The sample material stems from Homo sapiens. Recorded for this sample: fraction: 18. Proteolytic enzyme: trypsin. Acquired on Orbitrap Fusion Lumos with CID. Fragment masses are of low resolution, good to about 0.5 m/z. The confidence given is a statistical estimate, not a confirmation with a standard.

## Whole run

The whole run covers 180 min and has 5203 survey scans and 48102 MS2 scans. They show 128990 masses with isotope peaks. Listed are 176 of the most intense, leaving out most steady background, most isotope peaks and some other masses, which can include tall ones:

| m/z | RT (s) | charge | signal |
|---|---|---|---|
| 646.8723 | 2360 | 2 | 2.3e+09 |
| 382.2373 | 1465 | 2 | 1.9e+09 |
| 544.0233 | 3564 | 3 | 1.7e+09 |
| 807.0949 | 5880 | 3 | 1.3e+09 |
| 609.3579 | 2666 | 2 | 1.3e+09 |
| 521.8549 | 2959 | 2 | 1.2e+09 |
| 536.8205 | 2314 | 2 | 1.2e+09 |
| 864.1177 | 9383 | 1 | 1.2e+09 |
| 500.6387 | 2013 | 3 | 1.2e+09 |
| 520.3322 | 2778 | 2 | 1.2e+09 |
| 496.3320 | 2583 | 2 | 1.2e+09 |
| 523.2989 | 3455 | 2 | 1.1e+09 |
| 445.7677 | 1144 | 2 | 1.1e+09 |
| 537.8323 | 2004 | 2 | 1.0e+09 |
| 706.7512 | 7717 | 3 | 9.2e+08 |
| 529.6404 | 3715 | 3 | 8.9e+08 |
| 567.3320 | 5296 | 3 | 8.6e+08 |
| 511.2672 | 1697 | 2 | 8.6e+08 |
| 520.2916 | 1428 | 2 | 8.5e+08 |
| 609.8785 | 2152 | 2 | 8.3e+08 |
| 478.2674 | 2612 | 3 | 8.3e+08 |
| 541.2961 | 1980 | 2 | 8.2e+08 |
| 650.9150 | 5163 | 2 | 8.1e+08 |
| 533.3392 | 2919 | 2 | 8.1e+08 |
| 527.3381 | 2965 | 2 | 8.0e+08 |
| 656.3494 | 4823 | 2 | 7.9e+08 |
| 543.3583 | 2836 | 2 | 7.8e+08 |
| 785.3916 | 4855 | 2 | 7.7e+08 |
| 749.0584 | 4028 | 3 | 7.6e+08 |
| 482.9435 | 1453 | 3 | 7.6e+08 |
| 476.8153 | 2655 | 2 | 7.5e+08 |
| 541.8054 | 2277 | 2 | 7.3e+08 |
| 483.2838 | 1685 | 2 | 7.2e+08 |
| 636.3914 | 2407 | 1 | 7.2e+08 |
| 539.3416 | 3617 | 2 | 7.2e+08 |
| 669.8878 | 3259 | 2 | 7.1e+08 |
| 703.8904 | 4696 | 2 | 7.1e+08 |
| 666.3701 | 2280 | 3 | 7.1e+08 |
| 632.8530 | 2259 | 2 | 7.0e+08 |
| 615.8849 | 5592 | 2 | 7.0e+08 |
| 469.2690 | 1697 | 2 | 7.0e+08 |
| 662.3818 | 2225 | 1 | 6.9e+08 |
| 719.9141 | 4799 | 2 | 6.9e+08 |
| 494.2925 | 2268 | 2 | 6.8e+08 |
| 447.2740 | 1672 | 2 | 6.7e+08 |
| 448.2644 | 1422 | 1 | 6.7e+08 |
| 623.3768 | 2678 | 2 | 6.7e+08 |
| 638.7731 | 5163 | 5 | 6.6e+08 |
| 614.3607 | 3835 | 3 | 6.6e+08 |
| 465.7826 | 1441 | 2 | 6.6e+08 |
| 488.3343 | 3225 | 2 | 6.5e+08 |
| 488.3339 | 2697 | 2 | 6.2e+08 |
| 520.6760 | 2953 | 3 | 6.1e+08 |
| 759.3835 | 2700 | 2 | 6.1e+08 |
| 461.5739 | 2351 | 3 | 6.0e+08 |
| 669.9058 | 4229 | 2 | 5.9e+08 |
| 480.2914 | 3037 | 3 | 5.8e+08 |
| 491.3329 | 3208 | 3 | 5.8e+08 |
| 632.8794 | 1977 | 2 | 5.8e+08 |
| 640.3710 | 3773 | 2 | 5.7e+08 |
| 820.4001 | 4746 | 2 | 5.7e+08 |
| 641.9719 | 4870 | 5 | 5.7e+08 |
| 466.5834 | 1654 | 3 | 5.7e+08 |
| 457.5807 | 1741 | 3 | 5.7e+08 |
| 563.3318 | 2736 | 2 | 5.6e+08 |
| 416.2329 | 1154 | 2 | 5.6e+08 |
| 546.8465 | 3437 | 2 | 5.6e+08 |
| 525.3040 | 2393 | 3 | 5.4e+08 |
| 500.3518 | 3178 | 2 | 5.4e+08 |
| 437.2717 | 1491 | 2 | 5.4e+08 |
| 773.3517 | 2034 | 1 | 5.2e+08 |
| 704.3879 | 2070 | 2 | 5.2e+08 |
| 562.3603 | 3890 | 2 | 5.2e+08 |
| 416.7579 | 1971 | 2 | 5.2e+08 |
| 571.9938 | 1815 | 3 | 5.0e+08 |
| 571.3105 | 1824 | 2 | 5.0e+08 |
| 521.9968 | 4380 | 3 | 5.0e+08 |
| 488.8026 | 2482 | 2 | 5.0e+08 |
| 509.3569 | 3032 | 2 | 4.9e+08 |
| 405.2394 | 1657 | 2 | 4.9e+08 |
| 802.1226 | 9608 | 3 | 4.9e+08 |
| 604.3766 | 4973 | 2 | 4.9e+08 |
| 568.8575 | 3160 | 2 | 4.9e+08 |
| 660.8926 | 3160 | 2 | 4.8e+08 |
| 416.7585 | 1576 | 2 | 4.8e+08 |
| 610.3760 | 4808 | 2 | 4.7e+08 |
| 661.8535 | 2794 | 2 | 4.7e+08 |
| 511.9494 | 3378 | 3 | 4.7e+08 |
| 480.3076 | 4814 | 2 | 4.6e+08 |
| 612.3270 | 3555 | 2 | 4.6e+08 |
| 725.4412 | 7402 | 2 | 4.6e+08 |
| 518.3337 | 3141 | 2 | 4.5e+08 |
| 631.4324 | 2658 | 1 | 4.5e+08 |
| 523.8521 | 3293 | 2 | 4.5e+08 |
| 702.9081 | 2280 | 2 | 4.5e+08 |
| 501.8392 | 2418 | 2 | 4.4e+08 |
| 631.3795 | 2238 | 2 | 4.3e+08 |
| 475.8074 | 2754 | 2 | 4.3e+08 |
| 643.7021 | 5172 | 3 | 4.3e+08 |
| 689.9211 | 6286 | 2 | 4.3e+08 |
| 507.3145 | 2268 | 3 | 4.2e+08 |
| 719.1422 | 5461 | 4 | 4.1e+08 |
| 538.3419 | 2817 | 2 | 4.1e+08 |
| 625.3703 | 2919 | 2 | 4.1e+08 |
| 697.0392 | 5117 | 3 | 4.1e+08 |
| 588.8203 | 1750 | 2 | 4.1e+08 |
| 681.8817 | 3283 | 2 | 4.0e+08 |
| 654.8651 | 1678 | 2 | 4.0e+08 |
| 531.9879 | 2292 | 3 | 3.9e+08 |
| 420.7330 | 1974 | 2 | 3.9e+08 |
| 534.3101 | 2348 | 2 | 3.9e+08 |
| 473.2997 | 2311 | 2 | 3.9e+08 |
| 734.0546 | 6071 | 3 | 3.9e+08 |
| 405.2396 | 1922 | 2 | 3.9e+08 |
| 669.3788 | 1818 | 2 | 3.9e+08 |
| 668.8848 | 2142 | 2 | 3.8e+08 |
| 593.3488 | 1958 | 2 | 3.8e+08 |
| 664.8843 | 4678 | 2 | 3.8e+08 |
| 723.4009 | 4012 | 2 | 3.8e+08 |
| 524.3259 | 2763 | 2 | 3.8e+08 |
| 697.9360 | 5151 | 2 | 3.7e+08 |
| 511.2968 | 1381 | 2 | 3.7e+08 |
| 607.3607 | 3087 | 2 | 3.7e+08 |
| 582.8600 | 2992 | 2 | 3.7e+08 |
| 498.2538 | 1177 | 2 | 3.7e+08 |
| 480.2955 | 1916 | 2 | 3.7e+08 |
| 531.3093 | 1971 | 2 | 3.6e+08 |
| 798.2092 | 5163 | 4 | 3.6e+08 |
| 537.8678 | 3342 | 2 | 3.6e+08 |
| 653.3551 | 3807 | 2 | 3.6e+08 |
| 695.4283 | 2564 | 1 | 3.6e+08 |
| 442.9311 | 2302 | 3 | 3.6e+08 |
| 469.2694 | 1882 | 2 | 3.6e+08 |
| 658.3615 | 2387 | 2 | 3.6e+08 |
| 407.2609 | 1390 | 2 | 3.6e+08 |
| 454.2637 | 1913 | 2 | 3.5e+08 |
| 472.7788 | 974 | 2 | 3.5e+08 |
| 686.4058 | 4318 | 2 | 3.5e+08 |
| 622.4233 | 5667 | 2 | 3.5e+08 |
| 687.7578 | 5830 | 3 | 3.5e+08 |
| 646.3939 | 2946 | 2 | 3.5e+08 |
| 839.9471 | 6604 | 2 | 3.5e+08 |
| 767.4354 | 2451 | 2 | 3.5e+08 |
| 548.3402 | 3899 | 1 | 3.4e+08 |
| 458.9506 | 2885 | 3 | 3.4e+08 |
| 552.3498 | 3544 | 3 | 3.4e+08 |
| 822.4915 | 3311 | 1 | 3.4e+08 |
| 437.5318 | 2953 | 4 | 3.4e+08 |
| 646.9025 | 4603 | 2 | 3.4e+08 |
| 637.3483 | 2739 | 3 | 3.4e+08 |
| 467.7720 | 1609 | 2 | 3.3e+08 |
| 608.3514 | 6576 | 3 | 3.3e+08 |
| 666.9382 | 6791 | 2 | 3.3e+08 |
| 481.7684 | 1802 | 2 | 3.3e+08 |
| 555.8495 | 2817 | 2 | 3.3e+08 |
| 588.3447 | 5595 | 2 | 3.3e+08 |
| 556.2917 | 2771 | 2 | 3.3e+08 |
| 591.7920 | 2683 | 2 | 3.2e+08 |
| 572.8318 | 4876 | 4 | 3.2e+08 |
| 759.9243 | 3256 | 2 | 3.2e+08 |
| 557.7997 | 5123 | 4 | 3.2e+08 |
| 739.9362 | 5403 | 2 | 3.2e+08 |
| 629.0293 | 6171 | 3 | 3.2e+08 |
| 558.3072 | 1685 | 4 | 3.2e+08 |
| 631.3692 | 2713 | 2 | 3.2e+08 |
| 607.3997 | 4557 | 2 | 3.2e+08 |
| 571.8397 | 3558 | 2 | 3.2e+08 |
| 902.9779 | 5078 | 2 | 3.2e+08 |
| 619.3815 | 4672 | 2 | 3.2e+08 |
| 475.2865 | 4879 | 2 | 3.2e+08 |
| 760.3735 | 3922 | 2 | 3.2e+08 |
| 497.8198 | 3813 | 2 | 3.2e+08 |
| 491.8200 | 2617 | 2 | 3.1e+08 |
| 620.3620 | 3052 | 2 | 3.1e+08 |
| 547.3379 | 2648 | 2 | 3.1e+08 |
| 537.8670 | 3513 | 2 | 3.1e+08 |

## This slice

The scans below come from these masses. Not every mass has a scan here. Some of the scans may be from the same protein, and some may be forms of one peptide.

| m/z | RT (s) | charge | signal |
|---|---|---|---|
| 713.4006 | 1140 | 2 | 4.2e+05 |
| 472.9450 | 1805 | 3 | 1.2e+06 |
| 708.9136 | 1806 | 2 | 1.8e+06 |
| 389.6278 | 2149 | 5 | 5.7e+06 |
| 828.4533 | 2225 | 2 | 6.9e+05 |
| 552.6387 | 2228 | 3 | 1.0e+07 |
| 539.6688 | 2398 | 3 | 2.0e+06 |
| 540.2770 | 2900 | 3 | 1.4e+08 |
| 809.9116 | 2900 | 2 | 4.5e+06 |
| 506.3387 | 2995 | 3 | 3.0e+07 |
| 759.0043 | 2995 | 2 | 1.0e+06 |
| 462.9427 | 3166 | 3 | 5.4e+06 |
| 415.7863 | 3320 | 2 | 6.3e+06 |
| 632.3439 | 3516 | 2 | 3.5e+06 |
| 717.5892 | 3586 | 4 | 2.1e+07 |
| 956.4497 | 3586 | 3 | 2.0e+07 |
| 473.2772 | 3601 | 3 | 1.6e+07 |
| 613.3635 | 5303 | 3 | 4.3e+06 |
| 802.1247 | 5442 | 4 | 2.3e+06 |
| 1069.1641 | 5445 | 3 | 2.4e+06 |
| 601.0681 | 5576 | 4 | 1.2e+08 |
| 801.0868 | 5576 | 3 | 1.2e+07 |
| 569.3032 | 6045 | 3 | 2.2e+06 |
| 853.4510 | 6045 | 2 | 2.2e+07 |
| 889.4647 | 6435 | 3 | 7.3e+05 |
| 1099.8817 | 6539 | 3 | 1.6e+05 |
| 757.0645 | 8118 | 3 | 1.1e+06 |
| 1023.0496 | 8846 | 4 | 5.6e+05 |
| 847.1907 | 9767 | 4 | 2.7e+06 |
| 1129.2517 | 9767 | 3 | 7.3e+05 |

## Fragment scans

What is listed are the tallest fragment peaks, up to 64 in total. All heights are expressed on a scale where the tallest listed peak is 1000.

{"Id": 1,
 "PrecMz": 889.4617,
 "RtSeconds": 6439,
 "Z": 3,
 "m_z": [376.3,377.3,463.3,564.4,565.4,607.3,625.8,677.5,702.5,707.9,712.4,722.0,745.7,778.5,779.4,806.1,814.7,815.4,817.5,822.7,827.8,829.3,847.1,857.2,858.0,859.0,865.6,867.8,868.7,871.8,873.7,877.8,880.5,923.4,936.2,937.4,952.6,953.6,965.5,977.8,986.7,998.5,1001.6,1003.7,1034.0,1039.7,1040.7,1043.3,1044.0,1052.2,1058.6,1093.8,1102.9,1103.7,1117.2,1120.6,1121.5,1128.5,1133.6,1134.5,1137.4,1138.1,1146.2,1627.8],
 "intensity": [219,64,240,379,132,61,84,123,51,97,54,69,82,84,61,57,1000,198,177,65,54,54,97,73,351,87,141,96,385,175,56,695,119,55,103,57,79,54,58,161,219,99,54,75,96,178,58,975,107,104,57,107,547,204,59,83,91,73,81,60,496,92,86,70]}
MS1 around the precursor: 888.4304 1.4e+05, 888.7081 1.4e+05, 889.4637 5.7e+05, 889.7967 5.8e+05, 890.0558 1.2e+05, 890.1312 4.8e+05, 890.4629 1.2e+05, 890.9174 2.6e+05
Peak annotations:
376.3 → y1
377.3 → y1+i
463.3 → y2
564.4 → y3
565.4 → y3+i
677.5 → y4
707.9 → b11(2+)
778.5 → y5
814.7 → b13(2+)
815.4 → y13-18(2+)
858.0 → b14(2+)
865.6 → y6
936.2 → b16-18(2+)
952.6 → y7
953.6 → y7+i
986.7 → b17-18(2+)
1001.6 → b8-18
1039.7 → y8
1040.7 → y8+i
1043.3 → b18-18(2+)
1052.2 → b18(2+)
1093.8 → b19-18(2+)
1102.9 → b19(2+)
1120.6 → b9
1137.4 → b20-18(2+)
1146.2 → b20(2+)
1627.8 → b13
ID: (tmt)-AVATEC(cam)GTTFFNVSSSTLTSK(tmt)
Probability: 0.99
Close rivals: n/a
Protein: Katanin p60 ATPase-containing subunit A-like 1 (KATNAL1, Q9BW62)

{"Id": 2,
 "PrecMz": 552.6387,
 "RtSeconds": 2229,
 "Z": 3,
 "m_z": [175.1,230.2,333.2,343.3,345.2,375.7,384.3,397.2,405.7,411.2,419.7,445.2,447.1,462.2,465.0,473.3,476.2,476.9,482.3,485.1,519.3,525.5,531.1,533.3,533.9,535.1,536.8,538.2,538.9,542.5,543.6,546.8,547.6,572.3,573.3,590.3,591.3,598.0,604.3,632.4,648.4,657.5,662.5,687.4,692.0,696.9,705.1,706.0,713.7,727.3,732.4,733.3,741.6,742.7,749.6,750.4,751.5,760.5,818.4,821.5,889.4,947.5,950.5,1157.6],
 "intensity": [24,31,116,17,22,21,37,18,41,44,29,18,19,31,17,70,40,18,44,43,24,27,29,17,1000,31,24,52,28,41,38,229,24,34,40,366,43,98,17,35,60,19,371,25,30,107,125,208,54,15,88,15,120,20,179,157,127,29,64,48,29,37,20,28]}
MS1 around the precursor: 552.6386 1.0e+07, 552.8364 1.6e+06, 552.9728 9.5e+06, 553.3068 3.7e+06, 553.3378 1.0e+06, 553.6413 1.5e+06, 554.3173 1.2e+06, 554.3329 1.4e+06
Peak annotations:
175.1 → y1
333.2 → y3
343.3 → b1
384.3 → b5(2+)
419.7 → b6(2+)
462.2 → y4
482.3 → b2-17
533.9 → b8(2+)
546.8 → precursor-18(3+)
572.3 → y5-18
573.3 → y5-17
590.3 → y5
591.3 → y5+i
598.0 → b9(2+)
662.5 → b10(2+)
696.9 → b11-18(2+)
705.1 → y6
706.0 → b11(2+)
732.4 → b12-18(2+)
741.6 → b12(2+)
749.6 → b5-18
818.4 → y7
889.4 → y8
1157.6 → y11
ID: (tmt)-IRPGNALDQESAR
Probability: 0.99
Close rivals: n/a
Protein: Exosome complex exonuclease RRP44 (DIS3, Q9Y2L1)

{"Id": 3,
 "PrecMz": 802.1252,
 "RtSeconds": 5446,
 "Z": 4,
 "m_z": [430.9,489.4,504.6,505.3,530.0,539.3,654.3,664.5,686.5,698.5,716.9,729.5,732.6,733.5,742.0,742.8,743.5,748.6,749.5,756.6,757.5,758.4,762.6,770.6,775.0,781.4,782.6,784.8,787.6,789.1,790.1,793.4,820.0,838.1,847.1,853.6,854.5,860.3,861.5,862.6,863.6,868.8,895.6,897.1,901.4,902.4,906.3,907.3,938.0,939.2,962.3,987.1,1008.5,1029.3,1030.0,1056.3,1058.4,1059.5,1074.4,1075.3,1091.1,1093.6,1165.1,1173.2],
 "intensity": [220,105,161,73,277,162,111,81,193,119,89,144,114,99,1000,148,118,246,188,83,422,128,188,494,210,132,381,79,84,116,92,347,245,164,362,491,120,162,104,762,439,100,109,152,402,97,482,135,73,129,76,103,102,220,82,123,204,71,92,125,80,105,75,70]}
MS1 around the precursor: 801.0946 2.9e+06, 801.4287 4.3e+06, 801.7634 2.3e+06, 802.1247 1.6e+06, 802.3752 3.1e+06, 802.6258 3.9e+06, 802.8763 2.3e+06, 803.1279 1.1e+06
Peak annotations:
430.9 → y7(2+)
530.0 → y9(2+)
664.5 → b4
742.0 → b12(2+)
757.5 → y13(2+)
838.1 → b14-18(2+)
847.1 → b14(2+)
860.3 → y7
861.5 → y7+i
862.6 → y15(2+)
895.6 → b15(2+)
906.3 → y16(2+)
1008.5 → b7
1056.3 → y19(2+)
1058.4 → y9
1059.5 → y9+i
1074.4 → b18(2+)
ID: (tmt)-YSLADQTSGDQSPLPPC(cam)TPTPPC(cam)AEMR
Probability: 0.90
Close rivals: n/a
Protein: Tyrosine-protein phosphatase non-receptor type 11 (PTPN11, Q06124)

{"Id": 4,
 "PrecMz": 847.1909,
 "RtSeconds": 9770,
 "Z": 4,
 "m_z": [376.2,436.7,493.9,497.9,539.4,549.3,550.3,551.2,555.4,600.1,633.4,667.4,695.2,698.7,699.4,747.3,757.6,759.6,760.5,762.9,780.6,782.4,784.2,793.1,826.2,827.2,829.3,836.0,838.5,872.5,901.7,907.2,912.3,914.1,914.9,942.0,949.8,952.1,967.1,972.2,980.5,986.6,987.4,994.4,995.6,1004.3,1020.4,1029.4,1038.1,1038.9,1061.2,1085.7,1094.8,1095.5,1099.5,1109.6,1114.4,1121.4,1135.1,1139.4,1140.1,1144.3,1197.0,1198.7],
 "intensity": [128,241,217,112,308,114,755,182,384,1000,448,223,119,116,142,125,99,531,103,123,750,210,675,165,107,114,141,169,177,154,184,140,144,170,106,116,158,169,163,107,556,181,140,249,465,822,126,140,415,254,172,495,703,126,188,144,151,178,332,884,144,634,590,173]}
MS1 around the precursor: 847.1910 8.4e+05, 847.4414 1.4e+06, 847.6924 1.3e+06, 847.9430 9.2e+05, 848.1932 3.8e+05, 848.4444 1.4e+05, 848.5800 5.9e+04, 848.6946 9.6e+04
Peak annotations:
376.2 → y1
497.9 → y6(2+)
539.4 → y2
549.3 → b3
555.4 → y7(2+)
633.4 → y8(2+)
667.4 → y3
759.6 → b5
760.5 → b5+i
780.6 → y10(2+)
782.4 → y4
784.2 → b13-18(2+)
793.1 → b13(2+)
872.5 → b6
901.7 → y12(2+)
914.1 → b15(2+) or y21(3+)
952.1 → y13(2+)
980.5 → y14(2+)
986.6 → b7
987.4 → b7+i
994.4 → y6
995.6 → b16(2+)
1038.1 → y15(2+)
1061.2 → b17(2+)
1094.8 → y16(2+)
1099.5 → b8
1109.6 → y7
1139.4 → b18(2+)
1144.3 → y17(2+)
1197.0 → b19(2+)
1198.7 → b9
ID: (tmt)-GFDPLLNLVLDGTIEYMRDPDDQYK(tmt)
Probability: 0.99
Close rivals: n/a
Protein: U6 snRNA-associated Sm-like protein LSm7 (LSM7, Q9UK45)

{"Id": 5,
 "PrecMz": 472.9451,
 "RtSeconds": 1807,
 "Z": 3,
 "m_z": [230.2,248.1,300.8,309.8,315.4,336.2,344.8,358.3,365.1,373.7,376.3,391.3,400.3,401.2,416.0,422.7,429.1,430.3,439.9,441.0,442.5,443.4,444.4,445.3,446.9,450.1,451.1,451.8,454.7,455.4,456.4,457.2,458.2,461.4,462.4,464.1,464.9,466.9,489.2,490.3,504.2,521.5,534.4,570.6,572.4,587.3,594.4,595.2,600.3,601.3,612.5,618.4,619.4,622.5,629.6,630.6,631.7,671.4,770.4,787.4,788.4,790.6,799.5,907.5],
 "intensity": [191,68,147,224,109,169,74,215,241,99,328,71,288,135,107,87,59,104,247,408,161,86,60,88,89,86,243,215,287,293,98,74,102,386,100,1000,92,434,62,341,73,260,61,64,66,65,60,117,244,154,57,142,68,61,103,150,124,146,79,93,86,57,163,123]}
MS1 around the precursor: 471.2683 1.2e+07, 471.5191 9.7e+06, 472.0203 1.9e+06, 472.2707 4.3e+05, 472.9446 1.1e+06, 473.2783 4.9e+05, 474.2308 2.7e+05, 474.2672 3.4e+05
Peak annotations:
309.8 → y3(2+)
336.2 → b4(2+)
358.3 → b1
373.7 → y4(2+)
376.3 → y1
391.3 → b5-18(2+)
400.3 → b5(2+)
455.4 → b6-18(2+)
464.1 → b6(2+)
466.9 → precursor-18(3+)
490.3 → y2
521.5 → b7(2+) or y7-18(2+)
572.4 → a3
600.3 → b3
618.4 → y3
619.4 → y3+i
671.4 → b4
799.5 → b5
ID: (tmt)-QIEAQQNK(tmt)
Probability: 0.99
Close rivals: n/a
Protein: RNA polymerase II-associated protein 3 (RPAP3, Q9H6T3)

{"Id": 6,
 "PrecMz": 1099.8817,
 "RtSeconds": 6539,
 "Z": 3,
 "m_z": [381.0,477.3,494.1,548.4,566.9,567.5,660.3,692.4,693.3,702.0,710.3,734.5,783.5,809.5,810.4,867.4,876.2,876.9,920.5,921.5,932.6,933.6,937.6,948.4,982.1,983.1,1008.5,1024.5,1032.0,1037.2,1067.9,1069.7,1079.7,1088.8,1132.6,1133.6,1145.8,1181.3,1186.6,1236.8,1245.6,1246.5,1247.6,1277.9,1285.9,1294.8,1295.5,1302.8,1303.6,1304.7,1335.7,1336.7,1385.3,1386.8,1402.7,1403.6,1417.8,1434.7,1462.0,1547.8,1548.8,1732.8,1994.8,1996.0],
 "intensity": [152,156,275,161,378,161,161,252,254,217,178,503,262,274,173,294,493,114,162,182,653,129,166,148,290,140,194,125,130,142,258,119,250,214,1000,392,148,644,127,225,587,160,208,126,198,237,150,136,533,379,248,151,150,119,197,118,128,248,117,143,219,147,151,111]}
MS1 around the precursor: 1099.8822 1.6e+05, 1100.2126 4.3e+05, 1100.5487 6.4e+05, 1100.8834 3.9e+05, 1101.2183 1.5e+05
Peak annotations:
381.0 → b1
477.3 → y2
494.1 → b2
548.4 → y3
566.9 → y9(2+)
692.4 → b4-18
702.0 → y12(2+)
710.3 → b4
734.5 → y5
783.5 → y13(2+)
809.5 → b5
810.4 → b5+i
876.2 → y15(2+)
920.5 → y7
932.6 → y16(2+)
937.6 → b6
948.4 → b15(2+)
982.1 → y17(2+)
1008.5 → b7
1032.0 → y18(2+)
1079.7 → y19-18(2+)
1088.8 → y19(2+)
1132.6 → y9
1133.6 → y9+i
1145.8 → y20(2+)
1181.3 → y21(2+)
1245.6 → y22(2+)
1294.8 → y23(2+)
1303.6 → y11
1304.7 → y11+i
1335.7 → b10
1336.7 → b10+i
1402.7 → y12 or y25(2+)
1417.8 → b11-17
1434.7 → b11
1462.0 → b26(2+)
1547.8 → b12
1548.8 → y13-17
1732.8 → b14
ID: (tmt)-C(triox)ISEVQANNVVLGQYVGNPDGEGEATK(tmt)
Probability: 0.90
Close rivals: n/a
Protein: Glucose-6-phosphate 1-dehydrogenase (G6PD, P11413)

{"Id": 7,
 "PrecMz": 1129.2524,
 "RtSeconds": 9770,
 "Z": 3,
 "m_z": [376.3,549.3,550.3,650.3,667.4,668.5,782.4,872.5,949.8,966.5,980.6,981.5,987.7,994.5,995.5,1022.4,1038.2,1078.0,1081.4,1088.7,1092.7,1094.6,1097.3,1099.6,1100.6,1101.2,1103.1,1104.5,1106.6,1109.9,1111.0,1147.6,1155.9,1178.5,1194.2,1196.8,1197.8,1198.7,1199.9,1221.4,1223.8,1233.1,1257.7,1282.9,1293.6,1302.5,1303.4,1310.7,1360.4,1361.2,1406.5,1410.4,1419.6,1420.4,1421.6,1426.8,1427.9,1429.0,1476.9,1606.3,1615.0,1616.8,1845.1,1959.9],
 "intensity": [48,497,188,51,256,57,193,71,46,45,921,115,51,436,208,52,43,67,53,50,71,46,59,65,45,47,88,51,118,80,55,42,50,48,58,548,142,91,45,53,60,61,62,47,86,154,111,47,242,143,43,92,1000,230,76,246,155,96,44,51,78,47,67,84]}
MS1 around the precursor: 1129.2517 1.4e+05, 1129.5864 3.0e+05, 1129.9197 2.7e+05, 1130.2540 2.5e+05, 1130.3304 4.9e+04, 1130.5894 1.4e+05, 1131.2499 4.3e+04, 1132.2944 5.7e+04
The same neutral mass as scan 4, in a different charge state and at about the same time. Shared peaks include that scan's b19(2+), y1, y3, y4, y6, y14(2+), y15(2+) and y16(2+).
Peak annotations:
376.3 → y1
549.3 → b3
550.3 → b3+i
650.3 → y3-17
667.4 → y3
668.5 → y3+i
782.4 → y4
872.5 → b6
980.6 → y14(2+)
994.5 → y6
995.5 → y6+i
1038.2 → y15(2+)
1094.6 → y16(2+)
1099.6 → b8
1100.6 → b8+i
1196.8 → b19(2+)
1257.7 → y19(2+)
1293.6 → b21-18(2+)
1302.5 → b21(2+)
1360.4 → b22(2+)
1410.4 → y22-18(2+)
1419.6 → y22(2+)
1426.8 → b11
1427.9 → b11+i
1476.9 → y23(2+)
1959.9 → y14
ID: (tmt)-GFDPLLNLVLDGTIEYMRDPDDQYK(tmt)
Probability: 0.99
Close rivals: n/a
Protein: U6 snRNA-associated Sm-like protein LSm7 (LSM7, Q9UK45)

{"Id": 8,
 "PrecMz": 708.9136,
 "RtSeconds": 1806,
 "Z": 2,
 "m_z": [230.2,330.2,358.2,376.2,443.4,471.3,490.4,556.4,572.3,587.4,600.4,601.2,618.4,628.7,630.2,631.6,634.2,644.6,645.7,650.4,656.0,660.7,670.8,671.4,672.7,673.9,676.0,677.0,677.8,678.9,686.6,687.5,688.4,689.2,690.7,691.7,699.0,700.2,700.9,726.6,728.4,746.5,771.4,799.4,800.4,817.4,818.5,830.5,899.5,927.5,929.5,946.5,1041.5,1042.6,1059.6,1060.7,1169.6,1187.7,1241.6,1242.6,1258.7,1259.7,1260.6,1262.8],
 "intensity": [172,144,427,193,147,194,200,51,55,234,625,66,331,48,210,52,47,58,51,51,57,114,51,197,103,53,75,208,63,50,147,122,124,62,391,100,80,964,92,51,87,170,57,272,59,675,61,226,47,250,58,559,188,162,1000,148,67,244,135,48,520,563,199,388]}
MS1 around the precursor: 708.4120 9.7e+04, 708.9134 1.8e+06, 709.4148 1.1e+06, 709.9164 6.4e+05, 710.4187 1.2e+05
Same neutral mass as scan 5, in a different charge state and at about the same time. Shared peaks include that scan's b1, b3, b4, b5, y1, y2 and y3.
Peak annotations:
330.2 → a1
358.2 → b1
376.2 → y1
443.4 → a2
471.3 → b2
490.4 → y2
572.3 → a3
600.4 → b3
601.2 → b3+i
618.4 → y3
671.4 → b4
700.2 → precursor-18(2+)
700.9 → precursor-17(2+)
728.4 → y4-18
746.5 → y4
771.4 → a5
799.4 → b5
817.4 → y5
818.5 → y5+i
899.5 → a6
927.5 → b6
929.5 → y6-17
946.5 → y6
1041.5 → b7
1059.6 → y7
1060.7 → y7+i
ID: (tmt)-QIEAQQNK(tmt)
Probability: 0.99
Close rivals: n/a
Protein: RNA polymerase II-associated protein 3 (RPAP3, Q9H6T3)

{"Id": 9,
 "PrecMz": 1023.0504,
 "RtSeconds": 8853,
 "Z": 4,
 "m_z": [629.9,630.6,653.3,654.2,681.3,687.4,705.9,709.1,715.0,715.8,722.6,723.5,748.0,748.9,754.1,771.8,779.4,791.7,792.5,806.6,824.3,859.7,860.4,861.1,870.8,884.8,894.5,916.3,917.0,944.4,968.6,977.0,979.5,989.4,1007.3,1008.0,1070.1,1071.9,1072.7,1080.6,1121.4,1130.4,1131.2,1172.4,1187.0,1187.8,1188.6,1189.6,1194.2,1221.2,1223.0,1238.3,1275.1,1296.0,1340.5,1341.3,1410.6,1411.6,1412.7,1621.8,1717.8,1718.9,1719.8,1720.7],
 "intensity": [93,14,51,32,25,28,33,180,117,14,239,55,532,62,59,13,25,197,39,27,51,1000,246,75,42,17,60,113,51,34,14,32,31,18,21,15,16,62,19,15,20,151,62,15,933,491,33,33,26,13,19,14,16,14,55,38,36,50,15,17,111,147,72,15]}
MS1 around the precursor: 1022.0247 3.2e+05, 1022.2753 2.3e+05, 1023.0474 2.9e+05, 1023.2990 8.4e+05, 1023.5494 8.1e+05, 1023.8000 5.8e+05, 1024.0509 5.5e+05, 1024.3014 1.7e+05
Peak annotations:
653.3 → y5
705.9 → y12(2+)
722.6 → b8(2+)
806.6 → b10(2+)
859.7 → y15(2+)
870.8 → b11(2+)
894.5 → y7
916.3 → y16(2+)
979.5 → b13(2+)
1130.4 → b16(2+)
1187.0 → b17(2+)
1340.5 → b20(2+)
1410.6 → y12
1717.8 → y15
1718.9 → b27(2+)
ID: (tmt)-M(ox)PIEIEQK(tmt)PAQFATTVLPPIPANSFQLESDFR
Probability: 0.90
Close rivals: n/a
Protein: RNA polymerase II-associated protein 3 (RPAP3, Q9H6T3)

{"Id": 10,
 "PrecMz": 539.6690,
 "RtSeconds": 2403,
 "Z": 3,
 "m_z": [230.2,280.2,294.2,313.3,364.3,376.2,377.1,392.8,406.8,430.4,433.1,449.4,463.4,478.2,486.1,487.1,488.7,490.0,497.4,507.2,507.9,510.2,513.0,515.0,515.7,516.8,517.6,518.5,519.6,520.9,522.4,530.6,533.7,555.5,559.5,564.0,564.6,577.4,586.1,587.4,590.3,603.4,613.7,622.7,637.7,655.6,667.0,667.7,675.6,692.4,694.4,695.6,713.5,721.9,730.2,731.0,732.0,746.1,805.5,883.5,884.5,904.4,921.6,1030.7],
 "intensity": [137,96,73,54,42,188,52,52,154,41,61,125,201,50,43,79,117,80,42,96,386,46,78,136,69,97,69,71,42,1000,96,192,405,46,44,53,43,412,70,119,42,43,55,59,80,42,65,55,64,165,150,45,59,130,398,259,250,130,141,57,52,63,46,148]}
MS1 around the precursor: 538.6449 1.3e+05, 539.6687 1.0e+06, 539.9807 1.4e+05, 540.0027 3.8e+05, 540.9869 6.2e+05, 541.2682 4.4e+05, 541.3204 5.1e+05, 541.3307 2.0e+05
Peak annotations:
294.2 → b1(2+)
376.2 → y1
377.1 → y1+i
406.8 → b3(2+)
463.4 → b4(2+)
520.9 → b5(2+)
533.7 → precursor-18(3+)
559.5 → a1
564.6 → b6(2+)
577.4 → y3
587.4 → b1
692.4 → y4
805.5 → y5
1030.7 → y7
ID: (tmt)-K(tmt)PQIDSNK(tmt)
Probability: 0.99
Close rivals: n/a
Protein: Inositol 1,4,5-trisphosphate-gated calcium channel ITPR2 (ITPR2, Q14571)

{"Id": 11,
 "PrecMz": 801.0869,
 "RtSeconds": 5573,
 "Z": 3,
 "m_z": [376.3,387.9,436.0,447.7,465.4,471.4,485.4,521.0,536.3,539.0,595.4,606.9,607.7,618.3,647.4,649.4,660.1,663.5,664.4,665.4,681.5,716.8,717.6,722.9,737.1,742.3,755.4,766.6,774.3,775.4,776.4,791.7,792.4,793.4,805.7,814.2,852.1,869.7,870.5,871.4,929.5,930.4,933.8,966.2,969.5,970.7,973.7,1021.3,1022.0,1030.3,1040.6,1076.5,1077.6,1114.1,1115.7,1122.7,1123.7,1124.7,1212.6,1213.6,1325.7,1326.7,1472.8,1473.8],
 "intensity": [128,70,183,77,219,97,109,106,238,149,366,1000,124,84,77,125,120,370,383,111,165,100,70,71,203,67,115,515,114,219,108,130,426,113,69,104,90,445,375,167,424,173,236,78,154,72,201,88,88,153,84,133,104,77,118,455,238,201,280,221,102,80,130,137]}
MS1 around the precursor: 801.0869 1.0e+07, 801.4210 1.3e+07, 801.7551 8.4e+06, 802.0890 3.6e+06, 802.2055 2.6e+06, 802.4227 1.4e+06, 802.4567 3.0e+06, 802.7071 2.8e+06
Peak annotations:
376.3 → y1
436.0 → b5(2+) or y8(3+)
465.4 → y5(2+)
471.4 → b2
485.4 → b6(2+)
521.0 → b7(2+)
536.3 → y2
539.0 → y6(2+)
595.4 → y13(3+) or y7(2+)
606.9 → b9(2+)
618.3 → b3
647.4 → y3-17
663.5 → b10(2+)
664.4 → y3
665.4 → y3+i
681.5 → y9(2+)
716.8 → y10(2+)
737.1 → b11(2+)
755.4 → b4
766.6 → y11(2+)
774.3 → y4-18
775.4 → y4-17
776.4 → y4-17+i
792.4 → y4
793.4 → y4+i
805.7 → b12(2+)
869.7 → b13(2+)
929.5 → y5
930.4 → y5+i
933.8 → b14(2+)
966.2 → y14(2+)
969.5 → b6
970.7 → b6+i
1030.3 → y15(2+)
1040.6 → b7
1076.5 → y6
1077.6 → y6+i
1212.6 → b9
1213.6 → b9+i
1325.7 → b10
1326.7 → b10+i
1472.8 → b11
1473.8 → b11+i
ID: (tmt)-LQFHDVAGDIFHQQC(cam)K(tmt)
Probability: 0.99
Close rivals: n/a
Protein: Glucose-6-phosphate 1-dehydrogenase (G6PD, P11413)

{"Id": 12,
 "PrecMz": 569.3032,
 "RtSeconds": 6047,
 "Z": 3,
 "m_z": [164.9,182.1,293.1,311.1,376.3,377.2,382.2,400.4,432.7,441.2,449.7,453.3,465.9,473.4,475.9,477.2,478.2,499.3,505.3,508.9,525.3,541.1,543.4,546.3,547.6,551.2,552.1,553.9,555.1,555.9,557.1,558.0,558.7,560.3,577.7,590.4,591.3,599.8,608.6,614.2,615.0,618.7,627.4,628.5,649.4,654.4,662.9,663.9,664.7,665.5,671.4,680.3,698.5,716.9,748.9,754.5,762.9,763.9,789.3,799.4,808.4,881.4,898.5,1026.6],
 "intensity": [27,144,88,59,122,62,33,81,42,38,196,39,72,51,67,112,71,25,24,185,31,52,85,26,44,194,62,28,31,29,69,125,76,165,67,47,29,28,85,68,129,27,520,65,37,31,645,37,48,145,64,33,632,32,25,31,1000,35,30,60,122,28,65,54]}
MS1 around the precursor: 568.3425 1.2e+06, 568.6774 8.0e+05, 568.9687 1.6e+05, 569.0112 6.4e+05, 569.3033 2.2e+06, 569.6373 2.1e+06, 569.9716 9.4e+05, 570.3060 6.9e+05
Peak annotations:
182.1 → y1
293.1 → y2-18
311.1 → y2
382.2 → y3
400.4 → b5(2+)
449.7 → b6(2+)
453.3 → y4
525.3 → b3-18
543.4 → b3
627.4 → b9(2+)
662.9 → b10(2+)
665.5 → y12-18(2+)
671.4 → b4
680.3 → y6
698.5 → b11(2+)
762.9 → b12(2+)
799.4 → b5
808.4 → y7
898.5 → b6
1026.6 → b7
ID: (tmt)-ELAQQVQQVAAEY
Probability: 0.99
Close rivals: n/a
Protein: Probable ATP-dependent RNA helicase DDX5 (DDX5, P17844)

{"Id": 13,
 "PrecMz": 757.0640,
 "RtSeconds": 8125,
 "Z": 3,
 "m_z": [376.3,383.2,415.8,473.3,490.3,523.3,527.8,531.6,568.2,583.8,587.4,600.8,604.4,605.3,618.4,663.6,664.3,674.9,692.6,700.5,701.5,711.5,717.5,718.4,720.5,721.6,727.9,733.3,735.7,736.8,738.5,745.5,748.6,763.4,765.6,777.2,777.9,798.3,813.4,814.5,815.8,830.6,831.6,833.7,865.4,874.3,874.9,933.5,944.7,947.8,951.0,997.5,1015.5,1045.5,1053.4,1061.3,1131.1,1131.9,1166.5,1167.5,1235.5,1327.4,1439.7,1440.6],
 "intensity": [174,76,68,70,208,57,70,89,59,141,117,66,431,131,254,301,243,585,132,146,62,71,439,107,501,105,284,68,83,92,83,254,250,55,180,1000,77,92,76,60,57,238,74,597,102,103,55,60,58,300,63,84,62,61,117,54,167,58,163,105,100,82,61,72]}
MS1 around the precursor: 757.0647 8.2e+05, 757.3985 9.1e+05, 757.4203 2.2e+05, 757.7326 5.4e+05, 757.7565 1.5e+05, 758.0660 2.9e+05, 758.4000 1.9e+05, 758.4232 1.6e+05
Peak annotations:
376.3 → y1
415.8 → y5(2+)
473.3 → y2-17
490.3 → y2
583.8 → b8(2+)
587.4 → y3-17
604.4 → y3
605.3 → y3+i
663.6 → b9(2+)
711.5 → b10-18(2+)
717.5 → y4
718.4 → y4+i
720.5 → b10(2+)
777.2 → b11(2+)
813.4 → y5-17
815.8 → y12(2+)
830.6 → y5
831.6 → y5+i
833.7 → b12(2+)
865.4 → b5
947.8 → b14(2+)
1053.4 → b7
1166.5 → b8
1167.5 → b8+i
1439.7 → b10
ID: (tmt)-MDYPEMGLC(cam)IIINNK(tmt)
Probability: 0.99
Close rivals: n/a
Protein: Caspase-3 (CASP3, P42574)

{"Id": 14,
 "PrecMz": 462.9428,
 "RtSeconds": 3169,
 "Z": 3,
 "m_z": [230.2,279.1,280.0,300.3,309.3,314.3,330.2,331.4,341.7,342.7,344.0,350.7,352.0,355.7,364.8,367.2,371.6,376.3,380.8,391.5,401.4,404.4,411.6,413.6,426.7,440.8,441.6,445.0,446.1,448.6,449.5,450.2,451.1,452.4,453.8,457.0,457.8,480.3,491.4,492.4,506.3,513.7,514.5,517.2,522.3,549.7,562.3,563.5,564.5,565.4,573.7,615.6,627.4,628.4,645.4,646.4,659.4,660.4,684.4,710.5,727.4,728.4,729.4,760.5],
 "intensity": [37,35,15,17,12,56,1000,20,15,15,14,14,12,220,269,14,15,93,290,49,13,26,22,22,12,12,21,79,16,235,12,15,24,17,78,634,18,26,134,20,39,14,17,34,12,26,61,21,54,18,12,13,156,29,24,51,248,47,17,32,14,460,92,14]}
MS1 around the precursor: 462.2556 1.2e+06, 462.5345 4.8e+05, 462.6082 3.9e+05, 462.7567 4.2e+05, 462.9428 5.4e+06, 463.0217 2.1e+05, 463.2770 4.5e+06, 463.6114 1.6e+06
Peak annotations:
314.3 → b3(2+)
330.2 → y4(2+)
355.7 → b4-18(2+)
364.8 → b4(2+)
376.3 → y1
380.8 → y5(2+)
448.6 → b6(2+)
457.0 → precursor-18(3+)
480.3 → b2
491.4 → y2
492.4 → y2+i
506.3 → b7(2+)
562.3 → y3
563.5 → y3+i
627.4 → b3
628.4 → b3+i
659.4 → y4
660.4 → y4+i
728.4 → b4
729.4 → b4+i
ID: (tmt)-HLFTPADK(tmt)
Probability: 0.99
Close rivals: n/a
Protein: Exosome complex exonuclease RRP44 (DIS3, Q9Y2L1)

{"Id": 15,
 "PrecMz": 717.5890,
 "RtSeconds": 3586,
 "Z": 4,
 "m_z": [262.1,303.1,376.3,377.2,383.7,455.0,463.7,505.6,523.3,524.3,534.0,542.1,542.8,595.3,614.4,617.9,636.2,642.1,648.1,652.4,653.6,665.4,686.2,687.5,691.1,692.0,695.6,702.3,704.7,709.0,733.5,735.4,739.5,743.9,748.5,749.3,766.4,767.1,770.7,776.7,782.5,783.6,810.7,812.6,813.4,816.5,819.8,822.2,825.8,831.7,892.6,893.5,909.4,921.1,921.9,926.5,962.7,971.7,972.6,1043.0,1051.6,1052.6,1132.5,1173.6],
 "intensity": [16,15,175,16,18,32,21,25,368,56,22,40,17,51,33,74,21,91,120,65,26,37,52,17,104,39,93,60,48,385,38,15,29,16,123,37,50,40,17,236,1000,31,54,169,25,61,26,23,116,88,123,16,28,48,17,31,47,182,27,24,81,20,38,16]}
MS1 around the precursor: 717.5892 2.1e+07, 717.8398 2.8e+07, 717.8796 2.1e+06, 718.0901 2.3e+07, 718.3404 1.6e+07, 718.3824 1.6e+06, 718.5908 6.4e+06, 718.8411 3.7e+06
Peak annotations:
376.3 → y1
377.2 → y1+i
523.3 → y2
524.3 → y2+i
617.9 → b6(2+)
652.4 → y3
653.6 → y3+i
691.1 → b7(2+)
748.5 → b8(2+) or y4-18
766.4 → y4
812.6 → b9(2+)
892.6 → b10(2+)
909.4 → y5-17
921.1 → b11(2+)
926.5 → y5
971.7 → b12(2+)
1051.6 → b13(2+)
ID: (tmt)-DQEC(cam)DK(tmt)FNQC(cam)GTC(cam)NEFK(tmt)
Probability: 0.99
Close rivals: n/a
Protein: Cathepsin Z (CTSZ, Q9UBR2)

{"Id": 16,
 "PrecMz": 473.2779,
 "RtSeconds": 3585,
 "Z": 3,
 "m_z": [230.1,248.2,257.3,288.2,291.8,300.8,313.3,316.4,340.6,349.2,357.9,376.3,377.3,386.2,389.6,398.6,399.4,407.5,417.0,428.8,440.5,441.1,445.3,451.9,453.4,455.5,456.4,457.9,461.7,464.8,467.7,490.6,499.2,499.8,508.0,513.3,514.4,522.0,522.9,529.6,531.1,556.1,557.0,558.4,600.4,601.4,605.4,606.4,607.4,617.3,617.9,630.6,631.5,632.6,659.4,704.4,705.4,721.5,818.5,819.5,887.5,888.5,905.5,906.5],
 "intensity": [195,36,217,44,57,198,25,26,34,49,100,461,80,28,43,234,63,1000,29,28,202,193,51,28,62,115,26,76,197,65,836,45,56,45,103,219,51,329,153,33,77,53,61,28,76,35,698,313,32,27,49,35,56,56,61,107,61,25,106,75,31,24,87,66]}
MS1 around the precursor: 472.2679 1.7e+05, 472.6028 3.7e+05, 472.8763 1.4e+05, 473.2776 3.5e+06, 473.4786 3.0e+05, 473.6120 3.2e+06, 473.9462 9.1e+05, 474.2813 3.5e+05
Peak annotations:
257.3 → y2(2+)
300.8 → y3(2+)
357.9 → y4(2+)
376.3 → y1
407.5 → y5(2+)
464.8 → y6(2+)
467.7 → precursor-18(3+)
513.3 → y2
514.4 → y2+i
522.0 → b7(2+)
600.4 → y3
601.4 → y3+i
605.4 → b3
606.4 → b3+i
704.4 → b4
705.4 → b4+i
818.5 → b5
887.5 → b6-18
905.5 → b6
ID: (tmt)-FLDVNSHK(tmt)
Probability: 0.99
Close rivals: n/a
Protein: Gamma-tubulin complex component 5 (TUBGCP5, Q96RT8)

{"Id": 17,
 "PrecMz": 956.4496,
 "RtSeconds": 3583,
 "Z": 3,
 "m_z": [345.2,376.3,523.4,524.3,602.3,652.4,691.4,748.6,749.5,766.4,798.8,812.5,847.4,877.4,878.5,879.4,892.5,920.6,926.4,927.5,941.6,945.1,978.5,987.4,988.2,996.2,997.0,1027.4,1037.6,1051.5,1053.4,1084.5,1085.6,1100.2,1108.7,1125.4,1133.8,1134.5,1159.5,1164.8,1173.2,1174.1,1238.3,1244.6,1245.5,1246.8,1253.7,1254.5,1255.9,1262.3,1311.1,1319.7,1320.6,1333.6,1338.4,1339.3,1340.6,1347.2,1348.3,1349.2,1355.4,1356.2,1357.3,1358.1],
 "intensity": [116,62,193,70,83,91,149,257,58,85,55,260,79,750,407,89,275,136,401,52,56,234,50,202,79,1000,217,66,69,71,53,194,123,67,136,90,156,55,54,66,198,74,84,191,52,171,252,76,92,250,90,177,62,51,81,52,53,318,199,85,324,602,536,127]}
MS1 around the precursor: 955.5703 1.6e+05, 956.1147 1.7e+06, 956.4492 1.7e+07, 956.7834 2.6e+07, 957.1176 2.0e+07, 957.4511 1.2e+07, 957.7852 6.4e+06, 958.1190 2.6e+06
Same neutral mass as scan 15, in a different charge state and at about the same time. The peaks in common include that scan's b9(2+), b10(2+), b13(2+), y1, y2, y3, y4 and y5.
Peak annotations:
345.2 → b1
376.3 → y1
523.4 → y2
524.3 → y2+i
602.3 → b3
652.4 → y3
691.4 → b7(2+)
748.6 → b8(2+)
766.4 → y4
812.5 → b9(2+)
877.4 → b5
878.5 → b5+i
892.5 → b10(2+)
926.4 → y5
927.5 → y5+i
996.2 → y12(2+)
1027.4 → y6
1051.5 → b13(2+)
1053.4 → y13(2+)
1084.5 → y7
1085.6 → y7+i
1108.7 → b14(2+)
1133.8 → y14(2+)
1173.2 → b15(2+)
1244.6 → y8
1245.5 → y8+i
1246.8 → b16(2+)
1262.3 → y16(2+)
ID: (tmt)-DQEC(cam)DK(tmt)FNQC(cam)GTC(cam)NEFK(tmt)
Probability: 0.99
Close rivals: n/a
Protein: Cathepsin Z (CTSZ, Q9UBR2)

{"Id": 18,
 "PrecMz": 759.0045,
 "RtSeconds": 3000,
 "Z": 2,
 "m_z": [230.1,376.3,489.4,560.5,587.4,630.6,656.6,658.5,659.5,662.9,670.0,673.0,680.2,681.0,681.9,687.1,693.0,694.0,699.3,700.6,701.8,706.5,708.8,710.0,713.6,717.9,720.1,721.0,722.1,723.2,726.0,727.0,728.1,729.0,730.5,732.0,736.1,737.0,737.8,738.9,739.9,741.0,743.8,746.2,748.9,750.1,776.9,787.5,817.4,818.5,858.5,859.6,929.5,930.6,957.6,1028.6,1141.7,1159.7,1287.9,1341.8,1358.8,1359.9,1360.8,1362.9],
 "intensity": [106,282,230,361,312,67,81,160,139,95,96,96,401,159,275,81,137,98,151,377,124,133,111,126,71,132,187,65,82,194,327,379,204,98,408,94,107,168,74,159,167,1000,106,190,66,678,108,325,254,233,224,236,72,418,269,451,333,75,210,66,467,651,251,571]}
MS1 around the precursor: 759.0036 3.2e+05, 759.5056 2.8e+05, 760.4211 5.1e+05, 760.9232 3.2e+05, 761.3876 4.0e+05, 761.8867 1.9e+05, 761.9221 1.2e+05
Peak annotations:
376.3 → y1
489.4 → y2
560.5 → y3
587.4 → b1
630.6 → a2
658.5 → b2
659.5 → y4
713.6 → y5-17
730.5 → y5
750.1 → precursor-18(2+)
787.5 → b3
858.5 → b4
859.6 → y6
929.5 → a5
930.6 → y7
957.6 → b5
1028.6 → b6
1141.7 → b7
ID: (tmt)-K(tmt)AEAVALK(tmt)
Probability: 0.99
Close rivals: n/a
Protein: Golgi integral membrane protein 4 (GOLIM4, O00461)

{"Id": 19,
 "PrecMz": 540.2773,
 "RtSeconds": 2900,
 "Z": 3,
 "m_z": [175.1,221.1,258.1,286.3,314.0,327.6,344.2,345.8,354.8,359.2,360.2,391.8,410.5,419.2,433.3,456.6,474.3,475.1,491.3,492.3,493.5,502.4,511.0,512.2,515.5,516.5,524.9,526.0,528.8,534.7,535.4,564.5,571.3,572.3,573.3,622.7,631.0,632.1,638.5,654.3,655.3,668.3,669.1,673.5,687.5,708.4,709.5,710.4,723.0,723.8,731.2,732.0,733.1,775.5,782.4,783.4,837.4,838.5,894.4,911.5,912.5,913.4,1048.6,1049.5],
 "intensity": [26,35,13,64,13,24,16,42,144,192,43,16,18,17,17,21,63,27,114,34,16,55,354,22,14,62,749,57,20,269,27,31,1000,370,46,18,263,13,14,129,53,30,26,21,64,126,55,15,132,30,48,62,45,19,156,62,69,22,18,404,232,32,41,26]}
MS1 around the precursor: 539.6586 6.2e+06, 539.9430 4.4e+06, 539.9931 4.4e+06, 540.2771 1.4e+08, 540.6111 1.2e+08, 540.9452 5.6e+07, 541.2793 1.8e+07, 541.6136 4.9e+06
Peak annotations:
175.1 → y1
286.3 → y5(2+)
354.8 → y6(2+)
359.2 → y3
360.2 → y3+i
491.3 → b2
492.3 → b2+i
524.9 → b6(2+)
534.7 → precursor-18(3+)
571.3 → y5
572.3 → y5+i
631.0 → b8(2+)
654.3 → b3
655.3 → b3+i
687.5 → b9(2+)
708.4 → y6
709.5 → y6+i
723.0 → b10(2+)
782.4 → b4
783.4 → b4+i
837.4 → y7
838.5 → y7+i
911.5 → b5
912.5 → b5+i
1048.6 → b6
1049.5 → b6+i
ID: (tmt)-NFYQEHPDLAR
Probability: 0.99
Close rivals: n/a
Protein: Probable ATP-dependent RNA helicase DDX5 (DDX5, P17844)

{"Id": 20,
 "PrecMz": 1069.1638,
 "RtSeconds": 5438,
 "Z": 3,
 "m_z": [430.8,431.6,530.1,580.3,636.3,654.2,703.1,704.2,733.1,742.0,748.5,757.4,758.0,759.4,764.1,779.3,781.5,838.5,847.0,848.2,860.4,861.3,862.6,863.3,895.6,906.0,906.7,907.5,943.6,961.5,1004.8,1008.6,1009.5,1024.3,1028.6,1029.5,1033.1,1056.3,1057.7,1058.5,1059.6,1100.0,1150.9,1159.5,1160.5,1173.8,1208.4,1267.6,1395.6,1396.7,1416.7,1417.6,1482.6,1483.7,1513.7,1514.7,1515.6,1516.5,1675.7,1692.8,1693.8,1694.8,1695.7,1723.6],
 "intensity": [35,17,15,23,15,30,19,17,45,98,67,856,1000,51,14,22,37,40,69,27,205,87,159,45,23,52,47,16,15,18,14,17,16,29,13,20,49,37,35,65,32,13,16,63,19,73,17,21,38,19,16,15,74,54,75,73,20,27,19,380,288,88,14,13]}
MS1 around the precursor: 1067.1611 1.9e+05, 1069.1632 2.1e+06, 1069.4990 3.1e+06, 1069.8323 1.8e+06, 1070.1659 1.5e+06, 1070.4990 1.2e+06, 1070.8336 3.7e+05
Same neutral mass as scan 3, in a different charge state and at about the same time. The peaks in common include scan 3's b14(2+), b15(2+), y7, y7(2+), y9, y13(2+), y15(2+) and y16(2+).
Peak annotations:
430.8 → y7(2+)
580.3 → y10(2+)
742.0 → b12(2+)
748.5 → y13-18(2+)
757.4 → y13(2+)
779.3 → b5
781.5 → b13-18(2+)
847.0 → b14(2+)
860.4 → y7
861.3 → y7+i
862.6 → y15(2+)
895.6 → b15(2+)
906.0 → y16(2+)
1008.6 → b7
1058.5 → y9
1059.6 → y9+i
1159.5 → y10
1160.5 → y10+i
1173.8 → b20(2+)
1267.6 → b10
1395.6 → b11
1396.7 → b11+i
1482.6 → b12
1483.7 → b12+i
1513.7 → y13
1514.7 → y13+i
1692.8 → b14
1693.8 → b14+i
ID: (tmt)-YSLADQTSGDQSPLPPC(cam)TPTPPC(cam)AEMR
Probability: 0.99
Close rivals: n/a
Protein: Tyrosine-protein phosphatase non-receptor type 11 (PTPN11, Q06124)

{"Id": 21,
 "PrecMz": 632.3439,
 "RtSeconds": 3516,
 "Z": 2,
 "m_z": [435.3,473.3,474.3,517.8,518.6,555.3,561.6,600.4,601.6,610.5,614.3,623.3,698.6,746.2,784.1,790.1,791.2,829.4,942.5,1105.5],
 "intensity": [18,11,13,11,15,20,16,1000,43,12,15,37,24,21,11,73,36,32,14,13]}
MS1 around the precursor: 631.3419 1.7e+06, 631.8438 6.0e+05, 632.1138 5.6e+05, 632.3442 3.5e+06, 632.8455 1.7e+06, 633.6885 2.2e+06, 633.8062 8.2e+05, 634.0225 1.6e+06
Peak annotations:
435.3 → y3
623.3 → precursor-18(2+)
829.4 → b5
942.5 → b6
ID: (tmt)-EEIVELM(ox)R
Probability: 0.90
Close rivals: n/a
Protein: Caspase-3 (CASP3, P42574)

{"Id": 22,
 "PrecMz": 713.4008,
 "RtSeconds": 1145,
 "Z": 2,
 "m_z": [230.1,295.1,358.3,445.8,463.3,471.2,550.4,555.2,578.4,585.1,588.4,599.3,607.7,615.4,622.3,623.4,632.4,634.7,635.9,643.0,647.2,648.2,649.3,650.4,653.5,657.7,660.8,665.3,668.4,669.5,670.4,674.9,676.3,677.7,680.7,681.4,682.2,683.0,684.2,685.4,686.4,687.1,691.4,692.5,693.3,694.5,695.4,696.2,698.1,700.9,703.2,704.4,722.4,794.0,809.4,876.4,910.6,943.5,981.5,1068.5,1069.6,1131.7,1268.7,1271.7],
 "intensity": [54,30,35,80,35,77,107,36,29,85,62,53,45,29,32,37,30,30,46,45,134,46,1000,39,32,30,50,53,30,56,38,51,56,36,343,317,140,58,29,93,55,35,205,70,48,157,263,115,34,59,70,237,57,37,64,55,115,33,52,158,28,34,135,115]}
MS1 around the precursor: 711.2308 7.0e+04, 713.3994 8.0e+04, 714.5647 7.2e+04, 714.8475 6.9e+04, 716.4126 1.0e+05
Peak annotations:
463.3 → y2
550.4 → y3
599.3 → b4-18
722.4 → y5
809.4 → y6
876.4 → b7
910.6 → y7
981.5 → y8
1068.5 → y9
1069.6 → y9+i
ID: (tmt)-QSATSATSSK(tmt)
Probability: 0.99
Close rivals: n/a
Protein: Inositol 1,4,5-trisphosphate-gated calcium channel ITPR2 (ITPR2, Q14571) (or a close relative)

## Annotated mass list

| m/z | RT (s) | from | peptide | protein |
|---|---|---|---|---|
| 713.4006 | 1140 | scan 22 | (tmt)-QSATSATSSK(tmt) | ITPR2 (or a close relative) |
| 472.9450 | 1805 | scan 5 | (tmt)-QIEAQQNK(tmt) | RPAP3 |
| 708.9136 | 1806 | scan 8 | (tmt)-QIEAQQNK(tmt) | RPAP3 |
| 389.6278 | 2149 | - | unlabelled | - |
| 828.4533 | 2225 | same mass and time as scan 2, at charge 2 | (tmt)-IRPGNALDQESAR | DIS3 |
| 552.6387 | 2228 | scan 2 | (tmt)-IRPGNALDQESAR | DIS3 |
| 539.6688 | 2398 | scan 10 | (tmt)-K(tmt)PQIDSNK(tmt) | ITPR2 |
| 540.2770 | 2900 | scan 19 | (tmt)-NFYQEHPDLAR | DDX5 |
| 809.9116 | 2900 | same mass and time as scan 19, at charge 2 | (tmt)-NFYQEHPDLAR | DDX5 |
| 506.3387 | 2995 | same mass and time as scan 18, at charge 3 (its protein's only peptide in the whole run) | (tmt)-K(tmt)AEAVALK(tmt) | GOLIM4 (rests on one peptide) |
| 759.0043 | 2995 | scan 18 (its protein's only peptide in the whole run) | (tmt)-K(tmt)AEAVALK(tmt) | GOLIM4 (rests on one peptide) |
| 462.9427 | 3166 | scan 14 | (tmt)-HLFTPADK(tmt) | DIS3 |
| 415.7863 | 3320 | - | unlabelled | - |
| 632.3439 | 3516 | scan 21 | (tmt)-EEIVELM(ox)R | CASP3 |
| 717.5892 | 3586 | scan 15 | (tmt)-DQEC(cam)DK(tmt)FNQC(cam)GTC(cam)NEFK(tmt) | CTSZ |
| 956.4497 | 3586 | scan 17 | (tmt)-DQEC(cam)DK(tmt)FNQC(cam)GTC(cam)NEFK(tmt) | CTSZ |
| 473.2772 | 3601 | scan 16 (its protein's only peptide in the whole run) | (tmt)-FLDVNSHK(tmt) | TUBGCP5 (rests on one peptide) |
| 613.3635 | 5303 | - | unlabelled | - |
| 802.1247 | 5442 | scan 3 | (tmt)-YSLADQTSGDQSPLPPC(cam)TPTPPC(cam)AEMR | PTPN11 |
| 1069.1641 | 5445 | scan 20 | (tmt)-YSLADQTSGDQSPLPPC(cam)TPTPPC(cam)AEMR | PTPN11 |
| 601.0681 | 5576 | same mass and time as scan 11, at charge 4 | (tmt)-LQFHDVAGDIFHQQC(cam)K(tmt) | G6PD |
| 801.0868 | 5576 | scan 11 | (tmt)-LQFHDVAGDIFHQQC(cam)K(tmt) | G6PD |
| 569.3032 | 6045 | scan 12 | (tmt)-ELAQQVQQVAAEY | DDX5 |
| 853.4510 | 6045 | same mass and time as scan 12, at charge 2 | (tmt)-ELAQQVQQVAAEY | DDX5 |
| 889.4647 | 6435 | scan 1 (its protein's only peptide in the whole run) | (tmt)-AVATEC(cam)GTTFFNVSSSTLTSK(tmt) | KATNAL1 (rests on one peptide) |
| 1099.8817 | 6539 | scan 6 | (tmt)-C(triox)ISEVQANNVVLGQYVGNPDGEGEATK(tmt) | G6PD |
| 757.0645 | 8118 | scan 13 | (tmt)-MDYPEMGLC(cam)IIINNK(tmt) | CASP3 |
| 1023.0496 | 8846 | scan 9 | (tmt)-M(ox)PIEIEQK(tmt)PAQFATTVLPPIPANSFQLESDFR | RPAP3 |
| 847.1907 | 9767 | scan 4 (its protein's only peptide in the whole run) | (tmt)-GFDPLLNLVLDGTIEYMRDPDDQYK(tmt) | LSM7 (rests on one peptide) |
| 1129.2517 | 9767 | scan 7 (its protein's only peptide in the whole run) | (tmt)-GFDPLLNLVLDGTIEYMRDPDDQYK(tmt) | LSM7 (rests on one peptide) |

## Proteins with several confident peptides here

- Scans 2 and 14: 2 peptides of Exosome complex exonuclease RRP44 (DIS3, Q9Y2L1). These scans cover residues 371-378 and 513-525 of its 958 residues.
- Scans 5, 8 and 9: 2 peptides of RNA polymerase II-associated protein 3 (RPAP3, Q9H6T3). These scans cover residues 272-279 and 526-557 of its 665 residues.
- Scans 6 and 11: 2 peptides of Glucose-6-phosphate 1-dehydrogenase (G6PD, P11413). These scans cover residues 294-320 and 371-386 of its 515 residues.
- Scans 10 and 22: 2 peptides of Inositol 1,4,5-trisphosphate-gated calcium channel ITPR2 (ITPR2, Q14571). These scans cover residues 270-279 and 1168-1175 of its 2701 residues. 1 of the peptides could also come from a close relative.
- Scans 12 and 19: 2 peptides of Probable ATP-dependent RNA helicase DDX5 (DDX5, P17844). These scans cover residues 57-67 and 178-190 of its 614 residues.
- Scans 13 and 21: 2 peptides of Caspase-3 (CASP3, P42574). These scans cover residues 39-53 and 94-101 of its 277 residues.